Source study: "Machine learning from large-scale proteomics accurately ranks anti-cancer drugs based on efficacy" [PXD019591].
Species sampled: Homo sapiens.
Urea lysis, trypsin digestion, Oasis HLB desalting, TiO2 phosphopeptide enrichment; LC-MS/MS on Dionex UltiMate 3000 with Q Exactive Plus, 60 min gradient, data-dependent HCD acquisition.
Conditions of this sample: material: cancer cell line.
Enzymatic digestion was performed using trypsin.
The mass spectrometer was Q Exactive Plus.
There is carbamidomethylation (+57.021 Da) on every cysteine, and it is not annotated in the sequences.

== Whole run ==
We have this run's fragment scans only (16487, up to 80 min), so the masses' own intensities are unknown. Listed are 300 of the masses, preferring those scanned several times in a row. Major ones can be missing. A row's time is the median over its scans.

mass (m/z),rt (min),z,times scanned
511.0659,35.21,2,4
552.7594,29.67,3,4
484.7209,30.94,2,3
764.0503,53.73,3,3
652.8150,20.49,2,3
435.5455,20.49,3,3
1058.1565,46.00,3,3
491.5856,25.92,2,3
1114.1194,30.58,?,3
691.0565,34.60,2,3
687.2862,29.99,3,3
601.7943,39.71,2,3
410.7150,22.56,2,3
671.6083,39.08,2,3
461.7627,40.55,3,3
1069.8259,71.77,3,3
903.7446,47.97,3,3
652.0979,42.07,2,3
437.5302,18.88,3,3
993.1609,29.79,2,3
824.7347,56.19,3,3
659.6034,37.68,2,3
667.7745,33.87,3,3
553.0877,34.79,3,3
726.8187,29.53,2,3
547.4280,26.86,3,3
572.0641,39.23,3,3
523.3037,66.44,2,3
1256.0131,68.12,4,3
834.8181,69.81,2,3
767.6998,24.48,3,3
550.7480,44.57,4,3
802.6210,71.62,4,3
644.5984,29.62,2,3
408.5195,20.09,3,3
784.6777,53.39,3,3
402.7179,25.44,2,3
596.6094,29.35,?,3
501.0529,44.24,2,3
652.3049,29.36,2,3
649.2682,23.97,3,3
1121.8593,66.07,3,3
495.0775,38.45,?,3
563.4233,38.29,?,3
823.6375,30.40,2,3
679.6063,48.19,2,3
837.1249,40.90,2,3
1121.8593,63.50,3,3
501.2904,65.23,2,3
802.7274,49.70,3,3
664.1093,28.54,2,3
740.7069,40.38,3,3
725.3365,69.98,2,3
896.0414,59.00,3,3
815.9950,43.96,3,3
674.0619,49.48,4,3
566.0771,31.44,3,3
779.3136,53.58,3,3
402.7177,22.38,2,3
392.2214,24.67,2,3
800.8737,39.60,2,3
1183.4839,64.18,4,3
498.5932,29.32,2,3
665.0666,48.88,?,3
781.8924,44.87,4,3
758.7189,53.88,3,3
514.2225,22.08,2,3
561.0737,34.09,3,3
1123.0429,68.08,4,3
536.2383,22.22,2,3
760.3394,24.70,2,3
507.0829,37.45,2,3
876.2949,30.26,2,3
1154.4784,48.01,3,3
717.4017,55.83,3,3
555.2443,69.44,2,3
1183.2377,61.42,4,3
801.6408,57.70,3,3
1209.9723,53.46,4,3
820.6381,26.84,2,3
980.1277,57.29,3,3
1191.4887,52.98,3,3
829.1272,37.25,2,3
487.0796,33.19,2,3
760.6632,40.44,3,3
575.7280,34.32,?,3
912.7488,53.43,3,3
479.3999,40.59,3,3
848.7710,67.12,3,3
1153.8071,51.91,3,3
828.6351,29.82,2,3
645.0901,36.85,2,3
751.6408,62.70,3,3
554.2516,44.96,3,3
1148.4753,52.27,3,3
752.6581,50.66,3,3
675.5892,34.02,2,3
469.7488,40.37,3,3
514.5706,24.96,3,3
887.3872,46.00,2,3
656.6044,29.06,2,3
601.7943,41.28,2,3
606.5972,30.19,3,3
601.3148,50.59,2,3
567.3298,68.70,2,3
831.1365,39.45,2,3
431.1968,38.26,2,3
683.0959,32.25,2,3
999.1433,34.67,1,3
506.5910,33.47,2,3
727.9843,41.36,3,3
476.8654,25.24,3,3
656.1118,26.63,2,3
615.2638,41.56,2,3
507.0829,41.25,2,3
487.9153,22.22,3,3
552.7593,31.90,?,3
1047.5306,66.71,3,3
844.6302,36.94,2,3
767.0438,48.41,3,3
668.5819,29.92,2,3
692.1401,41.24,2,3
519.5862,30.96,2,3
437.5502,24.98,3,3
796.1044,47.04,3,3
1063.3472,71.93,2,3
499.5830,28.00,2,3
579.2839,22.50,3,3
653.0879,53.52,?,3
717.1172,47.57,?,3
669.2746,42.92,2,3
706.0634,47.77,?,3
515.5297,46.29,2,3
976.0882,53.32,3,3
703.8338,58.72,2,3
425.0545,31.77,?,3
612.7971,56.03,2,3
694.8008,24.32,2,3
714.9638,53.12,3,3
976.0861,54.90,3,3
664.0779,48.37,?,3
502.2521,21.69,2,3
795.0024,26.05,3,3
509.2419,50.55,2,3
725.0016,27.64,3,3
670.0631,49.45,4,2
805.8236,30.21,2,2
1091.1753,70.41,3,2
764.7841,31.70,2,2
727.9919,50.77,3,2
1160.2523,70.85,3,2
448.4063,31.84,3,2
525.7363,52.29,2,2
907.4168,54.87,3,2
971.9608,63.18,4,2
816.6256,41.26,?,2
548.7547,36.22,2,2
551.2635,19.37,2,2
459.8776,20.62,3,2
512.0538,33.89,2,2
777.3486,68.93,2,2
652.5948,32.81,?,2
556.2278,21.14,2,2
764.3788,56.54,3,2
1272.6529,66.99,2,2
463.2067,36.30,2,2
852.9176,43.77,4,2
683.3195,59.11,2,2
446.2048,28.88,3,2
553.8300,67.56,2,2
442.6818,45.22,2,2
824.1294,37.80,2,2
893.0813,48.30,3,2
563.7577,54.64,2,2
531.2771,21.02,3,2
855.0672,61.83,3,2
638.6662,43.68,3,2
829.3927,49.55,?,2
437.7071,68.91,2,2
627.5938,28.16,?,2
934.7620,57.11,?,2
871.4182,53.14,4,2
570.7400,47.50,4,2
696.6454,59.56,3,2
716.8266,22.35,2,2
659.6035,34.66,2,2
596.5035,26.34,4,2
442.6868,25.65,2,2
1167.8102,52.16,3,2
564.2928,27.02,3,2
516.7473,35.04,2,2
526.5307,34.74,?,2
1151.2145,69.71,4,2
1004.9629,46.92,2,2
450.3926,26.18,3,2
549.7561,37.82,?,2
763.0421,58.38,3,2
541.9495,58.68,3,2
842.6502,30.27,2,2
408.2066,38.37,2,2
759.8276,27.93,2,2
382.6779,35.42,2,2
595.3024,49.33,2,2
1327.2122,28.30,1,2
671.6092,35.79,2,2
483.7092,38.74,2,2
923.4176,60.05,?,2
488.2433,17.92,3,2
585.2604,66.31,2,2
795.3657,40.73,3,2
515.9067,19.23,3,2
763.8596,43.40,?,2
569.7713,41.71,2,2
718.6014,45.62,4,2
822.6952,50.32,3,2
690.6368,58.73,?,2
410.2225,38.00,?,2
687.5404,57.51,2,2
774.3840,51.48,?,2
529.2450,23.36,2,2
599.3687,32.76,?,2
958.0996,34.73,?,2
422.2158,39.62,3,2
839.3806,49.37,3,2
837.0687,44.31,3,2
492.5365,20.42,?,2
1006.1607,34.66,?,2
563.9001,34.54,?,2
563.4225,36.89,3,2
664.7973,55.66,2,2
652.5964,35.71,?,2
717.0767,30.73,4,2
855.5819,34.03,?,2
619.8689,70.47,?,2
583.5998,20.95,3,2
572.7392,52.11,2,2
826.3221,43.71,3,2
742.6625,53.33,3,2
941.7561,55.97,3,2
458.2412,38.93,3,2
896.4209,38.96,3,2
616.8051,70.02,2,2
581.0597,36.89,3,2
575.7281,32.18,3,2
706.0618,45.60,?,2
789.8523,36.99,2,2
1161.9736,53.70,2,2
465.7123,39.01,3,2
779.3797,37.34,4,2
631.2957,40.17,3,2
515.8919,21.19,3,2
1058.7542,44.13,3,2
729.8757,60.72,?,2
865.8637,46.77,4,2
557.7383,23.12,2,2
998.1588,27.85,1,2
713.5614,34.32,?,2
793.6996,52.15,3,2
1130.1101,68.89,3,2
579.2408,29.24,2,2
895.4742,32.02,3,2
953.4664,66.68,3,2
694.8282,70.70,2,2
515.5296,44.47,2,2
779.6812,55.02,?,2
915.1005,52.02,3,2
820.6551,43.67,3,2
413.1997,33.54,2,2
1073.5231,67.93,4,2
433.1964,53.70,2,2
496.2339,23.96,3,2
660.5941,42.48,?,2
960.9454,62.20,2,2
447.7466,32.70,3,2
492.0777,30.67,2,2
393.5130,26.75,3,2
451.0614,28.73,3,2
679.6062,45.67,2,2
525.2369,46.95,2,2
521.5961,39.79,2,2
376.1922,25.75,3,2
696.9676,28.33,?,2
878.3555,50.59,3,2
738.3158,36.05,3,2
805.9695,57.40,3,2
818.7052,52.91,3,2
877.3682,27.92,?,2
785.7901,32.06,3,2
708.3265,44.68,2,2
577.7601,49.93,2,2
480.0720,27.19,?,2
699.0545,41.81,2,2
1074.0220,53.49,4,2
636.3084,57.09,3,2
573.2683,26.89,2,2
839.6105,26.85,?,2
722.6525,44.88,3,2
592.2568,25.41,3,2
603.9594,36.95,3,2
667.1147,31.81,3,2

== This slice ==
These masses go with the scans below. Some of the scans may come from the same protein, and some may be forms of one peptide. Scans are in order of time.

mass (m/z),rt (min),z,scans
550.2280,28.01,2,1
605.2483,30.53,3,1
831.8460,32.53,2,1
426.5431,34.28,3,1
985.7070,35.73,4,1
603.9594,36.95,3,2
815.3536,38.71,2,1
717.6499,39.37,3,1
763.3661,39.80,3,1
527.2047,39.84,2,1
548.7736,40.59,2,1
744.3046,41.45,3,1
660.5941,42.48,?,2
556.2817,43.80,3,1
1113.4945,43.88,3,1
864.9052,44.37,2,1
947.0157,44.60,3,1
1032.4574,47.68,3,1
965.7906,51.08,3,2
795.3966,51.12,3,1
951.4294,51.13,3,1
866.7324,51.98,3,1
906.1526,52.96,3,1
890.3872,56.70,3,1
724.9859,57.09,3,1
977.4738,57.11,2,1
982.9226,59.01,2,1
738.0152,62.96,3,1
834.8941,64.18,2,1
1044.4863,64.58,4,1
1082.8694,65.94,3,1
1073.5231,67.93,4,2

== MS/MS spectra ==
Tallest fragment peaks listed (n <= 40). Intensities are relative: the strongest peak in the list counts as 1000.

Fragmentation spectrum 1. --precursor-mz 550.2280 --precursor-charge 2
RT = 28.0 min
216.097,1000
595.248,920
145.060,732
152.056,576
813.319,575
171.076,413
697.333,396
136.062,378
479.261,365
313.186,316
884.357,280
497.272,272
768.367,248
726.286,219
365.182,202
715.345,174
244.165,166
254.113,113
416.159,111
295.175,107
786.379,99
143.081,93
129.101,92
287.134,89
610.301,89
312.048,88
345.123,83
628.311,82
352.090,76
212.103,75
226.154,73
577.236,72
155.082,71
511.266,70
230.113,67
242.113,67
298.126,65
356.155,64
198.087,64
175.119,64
Best match: SGAASMPSS[Phospho]PK
Match probability: 0.98
Fragment ions:
| m/z | ion |
|---|---|
| 244.165 | y2 |
| 595.248 | y5 |
| 298.126 | y5²⁺ |
| 726.286 | y6 |
| 813.319 | y7 |
| 884.357 | y8 |
| 145.060 | b2 |
| 216.097 | b3 |
| 287.134 | b4 |
| 129.101 | y1-H2O |
| 226.154 | y2-H2O |
| 313.186 | y3-H3PO4 |
| 497.272 | y5-H3PO4 |
| 577.236 | y5-H2O |
| 628.311 | y6-H3PO4 |
| 715.345 | y7-H3PO4 |
| 786.379 | y8-H3PO4 |
| 198.087 | b3-H2O |
| 356.155 | b5-H2O |
| 143.081 | internal AA |
| 212.103 | internal AAS-H2O |
| 230.113 | internal AAS |
| 352.090 | internal PSS[Phospho] |

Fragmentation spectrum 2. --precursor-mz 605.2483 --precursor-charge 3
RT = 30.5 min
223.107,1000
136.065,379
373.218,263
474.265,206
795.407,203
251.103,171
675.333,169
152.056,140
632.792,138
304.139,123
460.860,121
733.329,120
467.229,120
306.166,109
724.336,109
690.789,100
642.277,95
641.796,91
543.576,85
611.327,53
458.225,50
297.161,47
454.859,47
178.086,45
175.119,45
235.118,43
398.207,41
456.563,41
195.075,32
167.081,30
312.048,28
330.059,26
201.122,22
Best match: SYIS[Phospho]PHSS[Phospho]PSHTPTR
Match probability: 0.80
Close rivals: SYIS[Phospho]PHS[Phospho]SPSHTPTR - 0.20
Fragment ions, taking the likeliest candidate:
| m/z | ion |
|---|---|
| 175.119 | y1 |
| 373.218 | y3 |
| 474.265 | y4 |
| 611.327 | y5 |
| 306.166 | y5²⁺ |
| 795.407 | y7 |
| 398.207 | y7²⁺ |
| 642.277 | y11²⁺ |
| 251.103 | b2 |
| 297.161 | y5-H2O²⁺ |
| 733.329 | y13-H3PO4²⁺ |
| 223.107 | a2 |
| 235.118 | internal PH |

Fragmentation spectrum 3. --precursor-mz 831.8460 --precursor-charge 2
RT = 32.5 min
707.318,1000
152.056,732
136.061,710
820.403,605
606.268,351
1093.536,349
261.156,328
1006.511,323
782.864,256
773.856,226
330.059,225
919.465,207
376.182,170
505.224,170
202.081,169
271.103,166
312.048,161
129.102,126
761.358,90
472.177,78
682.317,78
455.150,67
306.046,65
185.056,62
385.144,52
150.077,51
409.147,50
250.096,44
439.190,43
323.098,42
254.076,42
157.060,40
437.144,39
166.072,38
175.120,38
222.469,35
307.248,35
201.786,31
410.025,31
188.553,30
Best match: SNS[Phospho]NSSSVITTEDNK
Match probability: 0.65
Close rivals: SNSNS[Phospho]SSVITTEDNK - 0.30
Fragment ions, taking the likeliest candidate:
| m/z | ion |
|---|---|
| 261.156 | y2 |
| 376.182 | y3 |
| 505.224 | y4 |
| 606.268 | y5 |
| 707.318 | y6 |
| 820.403 | y7 |
| 919.465 | y8 |
| 1006.511 | y9 |
| 1093.536 | y10 |
| 202.081 | b2 |
| 129.102 | y1-H2O |
| 682.317 | y13-H3PO4²⁺ |
| 185.056 | b2-NH3 |
| 271.103 | b3-H3PO4 |
| 385.144 | b4-H3PO4 |
| 472.177 | b5-H3PO4 |
| 782.864 | prec-H3PO4²⁺ |

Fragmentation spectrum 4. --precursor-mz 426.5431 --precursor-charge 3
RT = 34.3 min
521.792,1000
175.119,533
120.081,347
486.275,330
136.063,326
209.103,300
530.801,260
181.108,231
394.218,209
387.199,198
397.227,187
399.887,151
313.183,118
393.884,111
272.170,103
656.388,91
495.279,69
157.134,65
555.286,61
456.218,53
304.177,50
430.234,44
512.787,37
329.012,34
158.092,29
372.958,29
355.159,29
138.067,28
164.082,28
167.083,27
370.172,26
Best match: HAIFRVS[Phospho]PDR
Match probability: 0.99
Fragment ions:
| m/z | ion |
|---|---|
| 175.119 | y1 |
| 387.199 | y3 |
| 209.103 | b2 |
| 313.183 | b5²⁺ |
| 158.092 | y1-NH3 |
| 370.172 | y3-NH3 |
| 456.218 | y4-H3PO4 |
| 555.286 | y5-H3PO4 |
| 486.275 | y8-H3PO4²⁺ |
| 521.792 | y9-H3PO4²⁺ |
| 304.177 | b3-H2O |
| 397.227 | b7-H3PO4²⁺ |
| 181.108 | a2 |
| 393.884 | prec-H3PO4³⁺ |
| 120.081 | imm F |

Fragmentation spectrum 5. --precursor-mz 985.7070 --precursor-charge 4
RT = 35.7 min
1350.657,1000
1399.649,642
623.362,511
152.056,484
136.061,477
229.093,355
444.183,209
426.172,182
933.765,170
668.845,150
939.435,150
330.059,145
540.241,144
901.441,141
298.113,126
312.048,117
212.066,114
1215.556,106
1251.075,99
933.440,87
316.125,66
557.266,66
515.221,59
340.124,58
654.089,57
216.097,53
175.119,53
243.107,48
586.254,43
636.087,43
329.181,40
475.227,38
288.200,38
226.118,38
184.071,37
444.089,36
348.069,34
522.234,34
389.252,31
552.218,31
Best match: NNSQIASGQNQPQAAAGSHQLSMGQPHNAAGPS[Phospho]PHTLR
Match probability: 0.90
Fragment ions:
| m/z | ion |
|---|---|
| 175.119 | y1 |
| 288.200 | y2 |
| 389.252 | y3 |
| 623.362 | y5 |
| 1399.649 | y27²⁺ |
| 933.440 | y27³⁺ |
| 229.093 | b2 |
| 316.125 | b3 |
| 444.183 | b4 |
| 557.266 | b5 |
| 668.845 | y13-H3PO4²⁺ |
| 1350.657 | y27-H3PO4²⁺ |
| 212.066 | b2-NH3 |
| 298.113 | b3-H2O |
| 426.172 | b4-H2O |
| 540.241 | b5-NH3 |
| 216.097 | internal SQ |
| 226.118 | internal QP |
| 243.107 | internal QN |
| 329.181 | internal SQI |

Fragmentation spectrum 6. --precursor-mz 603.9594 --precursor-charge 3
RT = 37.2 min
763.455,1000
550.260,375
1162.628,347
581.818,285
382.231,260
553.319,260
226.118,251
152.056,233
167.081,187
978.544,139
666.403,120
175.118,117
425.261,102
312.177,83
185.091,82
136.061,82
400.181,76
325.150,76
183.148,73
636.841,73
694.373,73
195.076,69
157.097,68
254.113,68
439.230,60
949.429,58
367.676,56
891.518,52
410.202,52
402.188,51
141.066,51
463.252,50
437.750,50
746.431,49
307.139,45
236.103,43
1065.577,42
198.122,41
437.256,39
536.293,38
Best match: AS[Phospho]PSPQPSSQPLQIHR
Match probability: 0.65
Close rivals: ASPS[Phospho]PQPSSQPLQIHR - 0.35
Fragment ions, taking the likeliest candidate:
| m/z | ion |
|---|---|
| 175.118 | y1 |
| 312.177 | y2 |
| 425.261 | y3 |
| 553.319 | y4 |
| 666.403 | y5 |
| 763.455 | y6 |
| 382.231 | y6²⁺ |
| 891.518 | y7 |
| 978.544 | y8 |
| 1065.577 | y9 |
| 1162.628 | y10 |
| 581.818 | y10²⁺ |
| 694.373 | y12²⁺ |
| 536.293 | y4-NH3 |
| 746.431 | y6-NH3 |
| 437.750 | y7-NH3²⁺ |
| 636.841 | y11-H2O²⁺ |
| 141.066 | b2-H3PO4 |
| 325.150 | b4-H3PO4 |
| 550.260 | b6-H3PO4 |
| 949.429 | b10-H3PO4 |
| 157.097 | internal PS-CO |
| 167.081 | internal PS-H2O |
| 185.091 | internal PS |
| 198.122 | internal PQ-CO |
| 226.118 | internal PQ |
| 400.181 | internal QPSS |
| 410.202 | internal PSPQ |

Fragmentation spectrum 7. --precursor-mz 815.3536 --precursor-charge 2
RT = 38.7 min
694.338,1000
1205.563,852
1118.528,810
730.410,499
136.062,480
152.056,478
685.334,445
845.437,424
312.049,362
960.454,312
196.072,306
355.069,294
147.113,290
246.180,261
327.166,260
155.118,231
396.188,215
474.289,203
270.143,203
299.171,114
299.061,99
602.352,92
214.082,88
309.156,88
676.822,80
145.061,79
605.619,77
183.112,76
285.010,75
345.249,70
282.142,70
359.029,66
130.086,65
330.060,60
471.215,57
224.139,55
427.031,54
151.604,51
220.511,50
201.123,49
Best match: GSS[Phospho]LSGTDDGAQEVVK
Match probability: 0.95
Fragment ions:
| m/z | ion |
|---|---|
| 147.113 | y1 |
| 246.180 | y2 |
| 345.249 | y3 |
| 474.289 | y4 |
| 602.352 | y5 |
| 730.410 | y7 |
| 845.437 | y8 |
| 960.454 | y9 |
| 1118.528 | y11 |
| 1205.563 | y12 |
| 145.061 | b2 |
| 130.086 | y1-NH3 |
| 694.338 | y14-H3PO4²⁺ |
| 214.082 | b3-H3PO4 |
| 327.166 | b4-H3PO4 |
| 471.215 | b6-H3PO4 |
| 183.112 | internal LS-H2O |
| 201.123 | internal LS |

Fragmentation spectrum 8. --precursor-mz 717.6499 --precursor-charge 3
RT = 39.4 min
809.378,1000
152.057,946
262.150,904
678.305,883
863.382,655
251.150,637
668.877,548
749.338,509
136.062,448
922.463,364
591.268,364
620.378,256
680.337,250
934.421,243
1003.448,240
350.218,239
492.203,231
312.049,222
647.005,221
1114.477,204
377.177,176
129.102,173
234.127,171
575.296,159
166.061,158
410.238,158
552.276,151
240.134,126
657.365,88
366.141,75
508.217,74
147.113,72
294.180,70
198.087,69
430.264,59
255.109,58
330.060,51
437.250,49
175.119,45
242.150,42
Best match: IHVSDQELQS[Phospho]ANASVDDSR
Match probability: 0.99
Fragment ions:
| m/z | ion |
|---|---|
| 175.119 | y1 |
| 262.150 | y2 |
| 377.177 | y3 |
| 492.203 | y4 |
| 591.268 | y5 |
| 678.305 | y6 |
| 749.338 | y7 |
| 863.382 | y8 |
| 934.421 | y9 |
| 251.150 | b2 |
| 350.218 | b3 |
| 437.250 | b4 |
| 552.276 | b5 |
| 680.337 | b6 |
| 809.378 | b7 |
| 922.463 | b8 |
| 1003.448 | y10-H3PO4 |
| 242.150 | internal LQ |

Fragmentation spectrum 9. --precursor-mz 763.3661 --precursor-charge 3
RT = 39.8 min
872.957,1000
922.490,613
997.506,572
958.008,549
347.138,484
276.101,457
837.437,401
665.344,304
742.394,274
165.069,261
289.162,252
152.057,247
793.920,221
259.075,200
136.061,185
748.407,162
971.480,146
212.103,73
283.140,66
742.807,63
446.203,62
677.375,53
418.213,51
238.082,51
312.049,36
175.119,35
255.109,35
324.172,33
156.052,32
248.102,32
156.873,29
Best match: M[Oxidation]QAVASPVRPAS[Phospho]PSAPLQDNR
Match probability: 0.85
Fragment ions:
| m/z | ion |
|---|---|
| 175.119 | y1 |
| 289.162 | y2 |
| 997.506 | y9 |
| 971.480 | y18²⁺ |
| 276.101 | b2 |
| 347.138 | b3 |
| 446.203 | b4 |
| 793.920 | y15-H3PO4²⁺ |
| 837.437 | y16-H3PO4²⁺ |
| 872.957 | y17-H3PO4²⁺ |
| 922.490 | y18-H3PO4²⁺ |
| 958.008 | y19-H3PO4²⁺ |
| 212.103 | b2-CH4SO |
| 259.075 | b2-NH3 |
| 283.140 | b3-CH4SO |
| 418.213 | a4 |

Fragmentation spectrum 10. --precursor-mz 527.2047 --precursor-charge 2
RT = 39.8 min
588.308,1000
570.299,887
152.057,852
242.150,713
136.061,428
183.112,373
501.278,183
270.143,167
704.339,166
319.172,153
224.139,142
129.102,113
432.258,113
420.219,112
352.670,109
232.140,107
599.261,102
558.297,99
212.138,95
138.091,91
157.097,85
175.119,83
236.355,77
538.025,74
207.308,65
Best match: SS[Phospho]ISS[Phospho]ISGR
Match probability: 0.50
Close rivals: S[Phospho]SISS[Phospho]ISGR - 0.45
Fragment ions, taking the likeliest candidate:
| m/z | ion |
|---|---|
| 175.119 | y1 |
| 232.140 | y2 |
| 319.172 | y3 |
| 432.258 | y4 |
| 501.278 | y5-H3PO4 |
| 588.308 | y6-H3PO4 |
| 270.143 | b3-H3PO4 |

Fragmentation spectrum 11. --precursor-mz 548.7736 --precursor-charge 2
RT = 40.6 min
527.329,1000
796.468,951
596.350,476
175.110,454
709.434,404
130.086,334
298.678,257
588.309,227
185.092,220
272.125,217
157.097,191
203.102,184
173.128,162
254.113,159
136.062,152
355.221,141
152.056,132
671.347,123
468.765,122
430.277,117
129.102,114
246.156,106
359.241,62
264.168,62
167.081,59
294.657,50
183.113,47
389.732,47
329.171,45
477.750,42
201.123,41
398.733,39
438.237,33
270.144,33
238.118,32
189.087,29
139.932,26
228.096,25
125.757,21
Best match: TTSIS[Phospho]PALAR
Match probability: 0.99
Fragment ions:
| m/z | ion |
|---|---|
| 246.156 | y2 |
| 359.241 | y3 |
| 430.277 | y4 |
| 527.329 | y5 |
| 264.168 | y5²⁺ |
| 203.102 | b2 |
| 596.350 | y6-H3PO4 |
| 298.678 | y6-H3PO4²⁺ |
| 709.434 | y7-H3PO4 |
| 355.221 | y7-H3PO4²⁺ |
| 796.468 | y8-H3PO4 |
| 398.733 | y8-H3PO4²⁺ |
| 185.092 | b2-H2O |
| 272.125 | b3-H2O |
| 175.110 | a2 |
| 173.128 | internal SI-CO |
| 183.113 | internal SI-H2O |
| 189.087 | internal TS |
| 201.123 | internal SI |

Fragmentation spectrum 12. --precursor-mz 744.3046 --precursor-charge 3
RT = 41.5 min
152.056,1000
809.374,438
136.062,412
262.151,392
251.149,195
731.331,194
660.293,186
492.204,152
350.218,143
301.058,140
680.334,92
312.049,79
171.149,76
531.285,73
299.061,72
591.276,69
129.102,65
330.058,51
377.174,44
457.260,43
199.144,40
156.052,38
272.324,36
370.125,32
Relative to scan 8, the neutral mass is about 79.96 Da heavier. Shared peaks include scan 8's b2, b3, b6, b7, y2, y3, y4 and y5.
Best match: IHVSDQELQS[Phospho]ANAS[Phospho]VDDSR
Match probability: 0.99
Fragment ions:
| m/z | ion |
|---|---|
| 262.151 | y2 |
| 377.174 | y3 |
| 492.204 | y4 |
| 591.276 | y5 |
| 251.149 | b2 |
| 350.218 | b3 |
| 680.334 | b6 |
| 809.374 | b7 |
| 660.293 | y6-H3PO4 |
| 731.331 | y7-H3PO4 |

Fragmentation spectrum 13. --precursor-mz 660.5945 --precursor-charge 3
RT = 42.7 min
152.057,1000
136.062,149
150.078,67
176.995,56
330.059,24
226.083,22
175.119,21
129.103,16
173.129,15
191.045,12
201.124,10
Best match: LSWPNHYS[Phospho]GASES[Phospho]QTR
Match probability: 0.10
Close rivals: LSWPNHYS[Phospho]GAS[Phospho]ESQTR - 0.10; LSWPNHYSGAS[Phospho]ES[Phospho]QTR - 0.10; LSWPNHY[Phospho]SGASES[Phospho]QTR - 0.05
Fragment ions, taking the likeliest candidate:
| m/z | ion |
|---|---|
| 175.119 | y1 |
| 201.124 | b2 |
| 173.129 | a2 |

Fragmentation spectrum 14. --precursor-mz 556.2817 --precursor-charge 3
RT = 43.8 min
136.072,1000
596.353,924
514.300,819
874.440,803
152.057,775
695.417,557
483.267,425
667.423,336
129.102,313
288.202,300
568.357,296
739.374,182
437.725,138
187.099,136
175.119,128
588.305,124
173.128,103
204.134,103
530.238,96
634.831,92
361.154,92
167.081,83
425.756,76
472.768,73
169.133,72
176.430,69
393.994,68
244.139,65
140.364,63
Best match: SRPAALVYS[Phospho]QPEIR
Match probability: 0.99
Fragment ions:
| m/z | ion |
|---|---|
| 175.119 | y1 |
| 288.202 | y2 |
| 514.300 | y4 |
| 244.139 | b2 |
| 483.267 | b5 |
| 596.353 | b6 |
| 695.417 | b7 |
| 874.440 | y7-H3PO4 |
| 437.725 | y7-H3PO4²⁺ |
| 568.357 | a6 |
| 667.423 | a7 |

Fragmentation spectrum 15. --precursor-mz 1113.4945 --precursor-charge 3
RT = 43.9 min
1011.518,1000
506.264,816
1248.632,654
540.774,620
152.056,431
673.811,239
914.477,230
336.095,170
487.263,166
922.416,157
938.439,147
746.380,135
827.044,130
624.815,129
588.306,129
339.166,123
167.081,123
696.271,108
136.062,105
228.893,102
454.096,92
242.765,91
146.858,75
Best match: VESGDPSLHPPPS[Phospho]PGTPSATPAS[Phospho]PPASATPSQR isolated at M+1
Match probability: 0.45
Close rivals: VESGDPSLHPPPSPGT[Phospho]PSATPAS[Phospho]PPASATPSQR isolated at M+1 - 0.20; VESGDPSLHPPPSPGTPS[Phospho]ATPAS[Phospho]PPASATPSQR isolated at M+1 - 0.10; VESGDPSLHPPPSPGTPSAT[Phospho]PAS[Phospho]PPASATPSQR isolated at M+1 - 0.10
Fragment ions, taking the likeliest candidate:
| m/z | ion |
|---|---|
| 487.263 | y4 |
| 588.306 | y5 |
| 746.380 | y7 |
| 914.477 | y9 |
| 1011.518 | y10 |
| 506.264 | y10²⁺ |
| 673.811 | y13²⁺ |
| 922.416 | b9 |
| 540.774 | y11-H3PO4²⁺ |
| 1248.632 | y13-H3PO4 |
| 624.815 | y13-H3PO4²⁺ |
| 336.095 | internal PAS[Phospho] |

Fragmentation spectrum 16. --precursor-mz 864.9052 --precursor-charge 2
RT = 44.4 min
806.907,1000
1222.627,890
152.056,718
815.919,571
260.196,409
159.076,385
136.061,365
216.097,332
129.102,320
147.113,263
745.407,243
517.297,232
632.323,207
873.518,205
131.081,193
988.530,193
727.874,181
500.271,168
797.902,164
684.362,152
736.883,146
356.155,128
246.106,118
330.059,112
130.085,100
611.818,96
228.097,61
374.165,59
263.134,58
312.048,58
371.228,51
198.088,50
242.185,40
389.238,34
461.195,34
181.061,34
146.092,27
Best match: SASQSS[Phospho]LDKLDQELK
Match probability: 0.80
Close rivals: SASQS[Phospho]SLDKLDQELK - 0.20
Fragment ions, taking the likeliest candidate:
| m/z | ion |
|---|---|
| 147.113 | y1 |
| 260.196 | y2 |
| 389.238 | y3 |
| 517.297 | y4 |
| 632.323 | y5 |
| 745.407 | y6 |
| 988.530 | y8 |
| 159.076 | b2 |
| 246.106 | b3 |
| 374.165 | b4 |
| 461.195 | b5 |
| 129.102 | y1-H2O |
| 130.085 | y1-NH3 |
| 242.185 | y2-H2O |
| 371.228 | y3-H2O |
| 500.271 | y4-NH3 |
| 736.883 | y13-H3PO4²⁺ |
| 228.097 | b3-H2O |
| 356.155 | b4-H2O |
| 131.081 | a2 |
| 815.919 | prec-H3PO4²⁺ |
| 198.088 | internal SQ-H2O |
| 216.097 | internal SQ |

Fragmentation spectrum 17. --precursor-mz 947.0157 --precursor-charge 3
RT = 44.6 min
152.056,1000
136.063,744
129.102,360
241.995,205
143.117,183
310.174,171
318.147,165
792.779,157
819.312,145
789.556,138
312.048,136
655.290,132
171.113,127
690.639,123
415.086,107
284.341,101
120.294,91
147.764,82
Best match: GLM[Oxidation]AGGRPEGQY[Phospho]S[Phospho]EDEDTDTDEYK
Match probability: 0.20
Close rivals: GLM[Oxidation]AGGRPEGQYS[Phospho]EDEDT[Phospho]DTDEYK - 0.20; GLM[Oxidation]AGGRPEGQY[Phospho]SEDEDT[Phospho]DTDEYK - 0.10
Fragment ions, taking the likeliest candidate:
| m/z | ion |
|---|---|
| 310.174 | y2 |
| 655.290 | y5 |
| 171.113 | b2 |
| 318.147 | b3 |
| 129.102 | y1-H2O |
| 143.117 | a2 |

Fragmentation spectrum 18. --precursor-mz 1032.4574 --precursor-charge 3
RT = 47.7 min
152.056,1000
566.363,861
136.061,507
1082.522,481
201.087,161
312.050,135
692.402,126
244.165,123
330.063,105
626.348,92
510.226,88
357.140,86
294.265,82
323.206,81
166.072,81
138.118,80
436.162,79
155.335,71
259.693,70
Best match: AESSSGGGTVPSSAGILEQGPS[Phospho]PGDGS[Phospho]PPKPK
Match probability: 0.25
Close rivals: AESSSGGGTVPS[Phospho]SAGILEQGPSPGDGS[Phospho]PPKPK - 0.10; AESSSGGGT[Phospho]VPSSAGILEQGPSPGDGS[Phospho]PPKPK - 0.05; AESSSGGGTVPSS[Phospho]AGILEQGPSPGDGS[Phospho]PPKPK - 0.05
Fragment ions, taking the likeliest candidate:
| m/z | ion |
|---|---|
| 244.165 | y2 |
| 566.363 | y5 |
| 201.087 | b2 |
| 692.402 | y7-H3PO4 |
| 357.140 | b4-H2O |
| 323.206 | internal PPK |

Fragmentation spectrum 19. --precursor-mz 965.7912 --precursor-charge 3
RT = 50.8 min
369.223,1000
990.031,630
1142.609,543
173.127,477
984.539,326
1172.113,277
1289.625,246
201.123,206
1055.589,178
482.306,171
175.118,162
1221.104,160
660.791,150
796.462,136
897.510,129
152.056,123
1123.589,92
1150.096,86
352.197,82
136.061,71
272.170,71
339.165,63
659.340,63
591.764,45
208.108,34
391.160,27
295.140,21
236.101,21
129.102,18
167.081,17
Best match: TVSS[Phospho]PPTS[Phospho]PRPGSAATVSASTSNIIPPR
Match probability: 0.70
Close rivals: TVS[Phospho]SPPTS[Phospho]PRPGSAATVSASTSNIIPPR - 0.15
Fragment ions, taking the likeliest candidate:
| m/z | ion |
|---|---|
| 175.118 | y1 |
| 272.170 | y2 |
| 369.223 | y3 |
| 482.306 | y4 |
| 796.462 | y7 |
| 897.510 | y8 |
| 984.539 | y9 |
| 1142.609 | y11 |
| 990.031 | y20²⁺ |
| 1221.104 | y24²⁺ |
| 201.123 | b2 |
| 352.197 | y3-NH3 |
| 1123.589 | y23-H3PO4²⁺ |
| 1172.113 | y24-H3PO4²⁺ |
| 173.127 | a2 |

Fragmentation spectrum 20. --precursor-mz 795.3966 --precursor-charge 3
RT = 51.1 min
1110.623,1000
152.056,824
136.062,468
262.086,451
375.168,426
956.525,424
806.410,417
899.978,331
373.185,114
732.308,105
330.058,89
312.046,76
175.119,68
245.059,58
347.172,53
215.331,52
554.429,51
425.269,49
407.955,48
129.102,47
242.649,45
Best match: M[Oxidation]NILGSQS[Phospho]PLHPSTLSTVIHR
Match probability: 0.65
Close rivals: M[Oxidation]NILGS[Phospho]QSPLHPSTLSTVIHR - 0.20
Fragment ions, taking the likeliest candidate:
| m/z | ion |
|---|---|
| 175.119 | y1 |
| 425.269 | y3 |
| 1110.623 | y10 |
| 262.086 | b2 |
| 375.168 | b3 |
| 899.978 | y17-H3PO4²⁺ |
| 956.525 | y18-H3PO4²⁺ |
| 245.059 | b2-NH3 |
| 347.172 | a3 |

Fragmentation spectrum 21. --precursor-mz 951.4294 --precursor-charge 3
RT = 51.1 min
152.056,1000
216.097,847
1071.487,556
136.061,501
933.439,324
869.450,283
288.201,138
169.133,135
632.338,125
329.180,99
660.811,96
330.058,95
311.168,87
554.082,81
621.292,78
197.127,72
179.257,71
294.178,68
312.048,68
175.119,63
Best match: SQLPTLEQDGGTQNPVSS[Phospho]PGM[Oxidation]SQELR
Match probability: 0.45
Close rivals: SQLPTLEQDGGTQNPVS[Phospho]SPGM[Oxidation]SQELR - 0.10
Fragment ions, taking the likeliest candidate:
| m/z | ion |
|---|---|
| 175.119 | y1 |
| 288.201 | y2 |
| 632.338 | y5 |
| 933.439 | y8 |
| 216.097 | b2 |
| 329.180 | b3 |
| 869.450 | y8-CH4SO |
| 311.168 | b3-H2O |

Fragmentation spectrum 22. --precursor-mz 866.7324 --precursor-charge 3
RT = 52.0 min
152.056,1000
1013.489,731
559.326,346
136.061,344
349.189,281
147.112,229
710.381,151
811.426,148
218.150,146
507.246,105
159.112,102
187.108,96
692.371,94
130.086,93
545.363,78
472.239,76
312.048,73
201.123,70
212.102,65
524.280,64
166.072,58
Best match: SVISHSVTSDMQTIEQES[Phospho]PIMAK
Match probability: 0.80
Close rivals: SVISHSVTSDMQT[Phospho]IEQESPIMAK - 0.05
Fragment ions, taking the likeliest candidate:
| m/z | ion |
|---|---|
| 147.112 | y1 |
| 218.150 | y2 |
| 349.189 | y3 |
| 559.326 | y5 |
| 187.108 | b2 |
| 524.280 | b5 |
| 710.381 | b7 |
| 811.426 | b8 |
| 1013.489 | b10 |
| 507.246 | b10²⁺ |
| 130.086 | y1-NH3 |
| 201.123 | y2-NH3 |
| 692.371 | b7-H2O |
| 159.112 | a2 |
| 472.239 | internal QTIE |

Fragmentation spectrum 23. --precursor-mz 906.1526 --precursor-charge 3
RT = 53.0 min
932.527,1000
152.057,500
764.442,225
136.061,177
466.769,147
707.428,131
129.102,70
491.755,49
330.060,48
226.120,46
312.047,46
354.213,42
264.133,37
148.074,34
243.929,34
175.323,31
Best match: SKS[Phospho]PPKVPIVIQDDSLPAGPPPQIR
Match probability: 0.40
Close rivals: S[Phospho]KSPPKVPIVIQDDSLPAGPPPQIR - 0.15; SKSPPKVPIVIQDDS[Phospho]LPAGPPPQIR - 0.05
Fragment ions, taking the likeliest candidate:
| m/z | ion |
|---|---|
| 354.213 | y6²⁺ |
| 764.442 | y7 |
| 932.527 | y9 |
| 466.769 | y9²⁺ |
| 226.120 | internal PQ |

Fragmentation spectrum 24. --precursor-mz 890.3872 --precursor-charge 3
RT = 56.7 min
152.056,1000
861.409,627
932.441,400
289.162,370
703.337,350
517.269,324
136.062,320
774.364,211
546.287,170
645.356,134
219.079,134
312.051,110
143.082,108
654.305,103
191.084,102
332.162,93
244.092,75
Best match: CTPGTGLGTS[Phospho]PALAGDEAASAADLDNR isolated at M+1
Match probability: 0.35
Close rivals: CT[Phospho]PGTGLGTSPALAGDEAASAADLDNR isolated at M+1 - 0.15
Fragment ions, taking the likeliest candidate:
| m/z | ion |
|---|---|
| 289.162 | y2 |
| 517.269 | y4 |
| 703.337 | y6 |
| 774.364 | y7 |
| 861.409 | y8 |
| 932.441 | y9 |
| 143.082 | internal AA |
| 244.092 | internal AGD |

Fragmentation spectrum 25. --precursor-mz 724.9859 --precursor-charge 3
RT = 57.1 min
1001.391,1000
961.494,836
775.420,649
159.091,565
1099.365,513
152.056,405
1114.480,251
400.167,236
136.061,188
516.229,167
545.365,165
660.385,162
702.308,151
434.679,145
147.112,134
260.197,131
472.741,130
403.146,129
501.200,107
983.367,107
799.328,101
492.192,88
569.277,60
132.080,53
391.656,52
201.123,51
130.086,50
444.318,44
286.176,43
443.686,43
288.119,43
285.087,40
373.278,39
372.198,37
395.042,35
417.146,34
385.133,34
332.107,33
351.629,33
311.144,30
Best match: RGTGQS[Phospho]DDSDIWDDTALIK
Match probability: 0.80
Close rivals: RGTGQSDDS[Phospho]DIWDDTALIK - 0.15
Fragment ions, taking the likeliest candidate:
| m/z | ion |
|---|---|
| 147.112 | y1 |
| 260.197 | y2 |
| 373.278 | y3 |
| 444.318 | y4 |
| 545.365 | y5 |
| 660.385 | y6 |
| 775.420 | y7 |
| 961.494 | y8 |
| 372.198 | b4 |
| 1099.365 | b10 |
| 130.086 | y1-NH3 |
| 472.741 | y8-NH3²⁺ |
| 569.277 | b6-H3PO4 |
| 799.328 | b8-H3PO4 |
| 400.167 | b8-H3PO4²⁺ |
| 443.686 | b9-H3PO4²⁺ |
| 1001.391 | b10-H3PO4 |
| 501.200 | b10-H3PO4²⁺ |
| 1114.480 | b11-H3PO4 |
| 286.176 | internal TAL |
| 288.119 | internal DTA |
| 332.107 | internal DDT |
| 403.146 | internal DDTA |
| 159.091 | imm W |

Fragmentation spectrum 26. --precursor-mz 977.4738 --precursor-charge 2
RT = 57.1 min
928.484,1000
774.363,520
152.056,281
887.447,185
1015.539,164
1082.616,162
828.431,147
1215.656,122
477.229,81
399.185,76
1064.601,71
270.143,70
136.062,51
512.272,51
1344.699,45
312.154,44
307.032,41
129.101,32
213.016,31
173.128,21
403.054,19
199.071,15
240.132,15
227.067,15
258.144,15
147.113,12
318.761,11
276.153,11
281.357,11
Best match: SLS[Phospho]ELESLKLPAESNEK
Match probability: 0.95
Fragment ions:
| m/z | ion |
|---|---|
| 147.113 | y1 |
| 276.153 | y2 |
| 477.229 | y4 |
| 774.363 | y7 |
| 887.447 | y8 |
| 1015.539 | y9 |
| 1215.656 | y11 |
| 1344.699 | y12 |
| 129.101 | y1-H2O |
| 258.144 | y2-H2O |
| 828.431 | y15-H3PO4²⁺ |
| 270.143 | b3-H3PO4 |
| 399.185 | b4-H3PO4 |
| 512.272 | b5-H3PO4 |
| 1082.616 | b10-H3PO4 |
| 173.128 | a2 |
| 928.484 | prec-H3PO4²⁺ |

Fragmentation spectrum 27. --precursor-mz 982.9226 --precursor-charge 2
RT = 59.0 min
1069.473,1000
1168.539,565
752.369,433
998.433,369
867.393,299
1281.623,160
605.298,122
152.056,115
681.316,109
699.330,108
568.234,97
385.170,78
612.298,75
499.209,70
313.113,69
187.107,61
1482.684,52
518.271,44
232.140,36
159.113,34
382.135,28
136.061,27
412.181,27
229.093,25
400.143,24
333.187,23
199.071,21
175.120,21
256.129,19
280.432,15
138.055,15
Best match: SVS[Phospho]ENSLVAMDFSGQTGR
Match probability: 0.90
Fragment ions:
| m/z | ion |
|---|---|
| 175.120 | y1 |
| 232.140 | y2 |
| 333.187 | y3 |
| 518.271 | y5 |
| 605.298 | y6 |
| 752.369 | y7 |
| 867.393 | y8 |
| 998.433 | y9 |
| 1069.473 | y10 |
| 1168.539 | y11 |
| 1281.623 | y12 |
| 1482.684 | y14 |
| 187.107 | b2 |
| 256.129 | b3-H3PO4 |
| 385.170 | b4-H3PO4 |
| 499.209 | b5-H3PO4 |
| 699.330 | b7-H3PO4 |
| 159.113 | a2 |

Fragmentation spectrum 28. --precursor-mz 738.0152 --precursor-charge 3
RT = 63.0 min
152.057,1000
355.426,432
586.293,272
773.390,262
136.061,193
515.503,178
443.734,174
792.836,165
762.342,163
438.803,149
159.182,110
Best match: TM[Oxidation]SPIQVLAVTGSASS[Phospho]PEQGR
Match probability: 0.35
Close rivals: TM[Oxidation]SPIQVLAVTGSAS[Phospho]SPEQGR - 0.10; TM[Oxidation]SPIQVLAVTGS[Phospho]ASSPEQGR - 0.05
Fragment ions, taking the likeliest candidate:
| m/z | ion |
|---|---|
| 586.293 | y5 |
| 773.390 | b7 |

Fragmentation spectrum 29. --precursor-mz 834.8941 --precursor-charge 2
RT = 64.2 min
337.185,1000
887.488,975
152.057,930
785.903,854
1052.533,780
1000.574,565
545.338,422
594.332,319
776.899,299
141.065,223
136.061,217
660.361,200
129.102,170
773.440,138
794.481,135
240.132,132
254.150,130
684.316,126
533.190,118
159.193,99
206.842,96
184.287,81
Best match: [Acetyl]-S[Phospho]DSEKLNLDSIIGR
Match probability: 0.70
Close rivals: [Acetyl]-SDS[Phospho]EKLNLDSIIGR - 0.20
Fragment ions, taking the likeliest candidate:
| m/z | ion |
|---|---|
| 545.338 | y5 |
| 660.361 | y6 |
| 773.440 | y7 |
| 887.488 | y8 |
| 1000.574 | y9 |
| 684.316 | b6-H3PO4 |
| 785.903 | prec-H3PO4²⁺ |

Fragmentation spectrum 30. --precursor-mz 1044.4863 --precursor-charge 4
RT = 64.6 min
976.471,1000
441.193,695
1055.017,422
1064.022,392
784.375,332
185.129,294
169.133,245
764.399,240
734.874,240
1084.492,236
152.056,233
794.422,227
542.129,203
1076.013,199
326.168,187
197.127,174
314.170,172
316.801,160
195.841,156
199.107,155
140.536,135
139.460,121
Best match: LAEAPS[Phospho]PAPTPSPTPVEDLGPQTSTSPGRLS[Phospho]PDFAEELR
Match probability: 0.20
Close rivals: LAEAPSPAPTPS[Phospho]PTPVEDLGPQTSTSPGRLS[Phospho]PDFAEELR - 0.15; LAEAPSPAPT[Phospho]PSPTPVEDLGPQTSTSPGRLS[Phospho]PDFAEELR - 0.10; LAEAPSPAPTPSPT[Phospho]PVEDLGPQTSTSPGRLS[Phospho]PDFAEELR - 0.10
Fragment ions, taking the likeliest candidate:
| m/z | ion |
|---|---|
| 764.399 | y6 |
| 976.471 | y8 |
| 1084.492 | y19²⁺ |
| 185.129 | b2 |
| 314.170 | b3 |
| 734.874 | y13-H3PO4²⁺ |
| 1076.013 | y19-NH3²⁺ |
| 1064.022 | y20-H3PO4²⁺ |
| 169.133 | internal PV-CO |
| 197.127 | internal PV |
| 199.107 | internal PT |
| 326.168 | internal PVE |
| 441.193 | internal PVED |

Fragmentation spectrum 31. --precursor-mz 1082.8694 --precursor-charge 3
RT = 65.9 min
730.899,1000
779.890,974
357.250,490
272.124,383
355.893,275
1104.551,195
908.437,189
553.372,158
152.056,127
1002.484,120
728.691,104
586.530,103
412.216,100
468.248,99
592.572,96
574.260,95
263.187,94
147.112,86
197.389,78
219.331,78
Best match: DGVLTLANNVT[Phospho]PAKDVPPLSETEAT[Phospho]PVPIK
Match probability: 0.35
Close rivals: DGVLTLANNVT[Phospho]PAKDVPPLS[Phospho]ETEATPVPIK - 0.10; DGVLTLANNVT[Phospho]PAKDVPPLSET[Phospho]EATPVPIK - 0.05; DGVLT[Phospho]LANNVTPAKDVPPLSETEAT[Phospho]PVPIK - 0.05
Fragment ions, taking the likeliest candidate:
| m/z | ion |
|---|---|
| 147.112 | y1 |
| 357.250 | y3 |
| 553.372 | y5 |
| 779.890 | y14²⁺ |
| 272.124 | b3 |
| 730.899 | y14-H3PO4²⁺ |
| 468.248 | b5-H2O |
| 412.216 | internal PAKD |

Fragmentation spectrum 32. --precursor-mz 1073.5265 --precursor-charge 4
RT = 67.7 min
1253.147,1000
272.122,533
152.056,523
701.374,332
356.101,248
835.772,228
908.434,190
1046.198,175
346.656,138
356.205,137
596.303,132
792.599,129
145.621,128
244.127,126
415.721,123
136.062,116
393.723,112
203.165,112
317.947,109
Best match: DGVLTLANNVT[Phospho]PAKDVPPLSETEAT[Phospho]PVPIKDMEIAQTQK
Match probability: 0.35
Close rivals: DGVLTLANNVT[Phospho]PAKDVPPLS[Phospho]ETEATPVPIKDMEIAQTQK - 0.10; DGVLT[Phospho]LANNVTPAKDVPPLSETEAT[Phospho]PVPIKDMEIAQTQK - 0.05
Fragment ions, taking the likeliest candidate:
| m/z | ion |
|---|---|
| 596.303 | y10²⁺ |
| 701.374 | y12²⁺ |
| 272.122 | b3 |
| 1253.147 | y23-H3PO4²⁺ |
| 244.127 | a3 |

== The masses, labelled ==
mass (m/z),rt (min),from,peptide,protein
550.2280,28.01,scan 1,SGAASMPSS[Phospho]PK,PHLDB2
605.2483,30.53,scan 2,SYIS[Phospho]PHSS[Phospho]PSHTPTR (site uncertain),ATG2B
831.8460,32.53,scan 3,SNS[Phospho]NSSSVITTEDNK (site uncertain),FILIP1L
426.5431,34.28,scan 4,HAIFRVS[Phospho]PDR,FILIP1L
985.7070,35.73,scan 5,NNSQIASGQNQPQAAAGSHQLSMGQPHNAAGPS[Phospho]PHTLR,ARHGAP17
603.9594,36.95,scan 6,AS[Phospho]PSPQPSSQPLQIHR (site uncertain),EML4
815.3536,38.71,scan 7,GSS[Phospho]LSGTDDGAQEVVK,ARFGEF2
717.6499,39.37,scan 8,IHVSDQELQS[Phospho]ANASVDDSR,UBA1
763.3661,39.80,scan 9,M[Oxidation]QAVASPVRPAS[Phospho]PSAPLQDNR,FILIP1L
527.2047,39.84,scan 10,SS[Phospho]ISS[Phospho]ISGR (site uncertain),PHLDB2
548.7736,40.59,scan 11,TTSIS[Phospho]PALAR,TNIK
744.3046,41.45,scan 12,IHVSDQELQS[Phospho]ANAS[Phospho]VDDSR,UBA1
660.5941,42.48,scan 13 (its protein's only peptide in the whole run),LSWPNHYS[Phospho]GASES[Phospho]QTR (only a guess),"GAREM1, if the peptide is right (rests on one peptide)"
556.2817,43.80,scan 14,SRPAALVYS[Phospho]QPEIR,PTPN21
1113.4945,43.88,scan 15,VESGDPSLHPPPS[Phospho]PGTPSATPAS[Phospho]PPASATPSQR isolated at M+1 (site uncertain),TPRN
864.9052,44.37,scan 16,SASQSS[Phospho]LDKLDQELK (site uncertain),SPAG9
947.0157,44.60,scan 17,GLM[Oxidation]AGGRPEGQY[Phospho]S[Phospho]EDEDTDTDEYK (only a guess),"RIC8A, if the peptide is right"
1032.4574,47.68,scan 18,AESSSGGGTVPSSAGILEQGPS[Phospho]PGDGS[Phospho]PPKPK (only a guess),"ARHGAP17, if the peptide is right"
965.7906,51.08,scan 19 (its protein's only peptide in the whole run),TVSS[Phospho]PPTS[Phospho]PRPGSAATVSASTSNIIPPR (site uncertain),SRP72 (rests on one peptide)
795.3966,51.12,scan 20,M[Oxidation]NILGSQS[Phospho]PLHPSTLSTVIHR (site uncertain),GRB10
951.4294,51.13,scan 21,SQLPTLEQDGGTQNPVSS[Phospho]PGM[Oxidation]SQELR (only a guess),"YAP1, if the peptide is right"
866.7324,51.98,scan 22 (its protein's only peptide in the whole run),SVISHSVTSDMQTIEQES[Phospho]PIMAK (site uncertain),ARFGAP3 (rests on one peptide)
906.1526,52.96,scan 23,SKS[Phospho]PPKVPIVIQDDSLPAGPPPQIR (only a guess),"SZRD1, if the peptide is right"
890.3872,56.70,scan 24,CTPGTGLGTS[Phospho]PALAGDEAASAADLDNR isolated at M+1 (only a guess),"IRS1, if the peptide is right"
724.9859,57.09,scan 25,RGTGQS[Phospho]DDSDIWDDTALIK (site uncertain),SMN1
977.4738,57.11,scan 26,SLS[Phospho]ELESLKLPAESNEK,OSBP
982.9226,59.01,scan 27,SVS[Phospho]ENSLVAMDFSGQTGR,GRB10
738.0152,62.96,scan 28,TM[Oxidation]SPIQVLAVTGSASS[Phospho]PEQGR (only a guess),"FILIP1L, if the peptide is right"
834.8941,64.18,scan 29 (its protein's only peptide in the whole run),[Acetyl]-S[Phospho]DSEKLNLDSIIGR (site uncertain),PPP1CA (rests on one peptide)
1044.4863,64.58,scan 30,LAEAPS[Phospho]PAPTPSPTPVEDLGPQTSTSPGRLS[Phospho]PDFAEELR (only a guess),"a variant or close relative of SCRIB, if the peptide is right"
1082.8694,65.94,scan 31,DGVLTLANNVT[Phospho]PAKDVPPLSETEAT[Phospho]PVPIK (only a guess),"MAP4, if the peptide is right"
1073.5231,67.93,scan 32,DGVLTLANNVT[Phospho]PAKDVPPLSETEAT[Phospho]PVPIKDMEIAQTQK (only a guess),"MAP4, if the peptide is right"

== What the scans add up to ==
- Scans 1 and 10: 2 peptides of Pleckstrin homology-like domain family B member 2 (PHLDB2, Q86SQ0). These scans cover residues 196-206 and 414-422 of its 1253 residues.
- Scans 3, 4 and 9: 3 peptides of Filamin A-interacting protein 1-like (FILIP1L, Q4L180). These scans cover residues 1029-1038, 1047-1061 and 1071-1091 of its 1135 residues. Scan 28 may belong here too.
- Scans 20 and 27: 2 peptides of Growth factor receptor-bound protein 10 (GRB10, Q13322). These scans cover residues 426-443 and 469-489 of its 594 residues.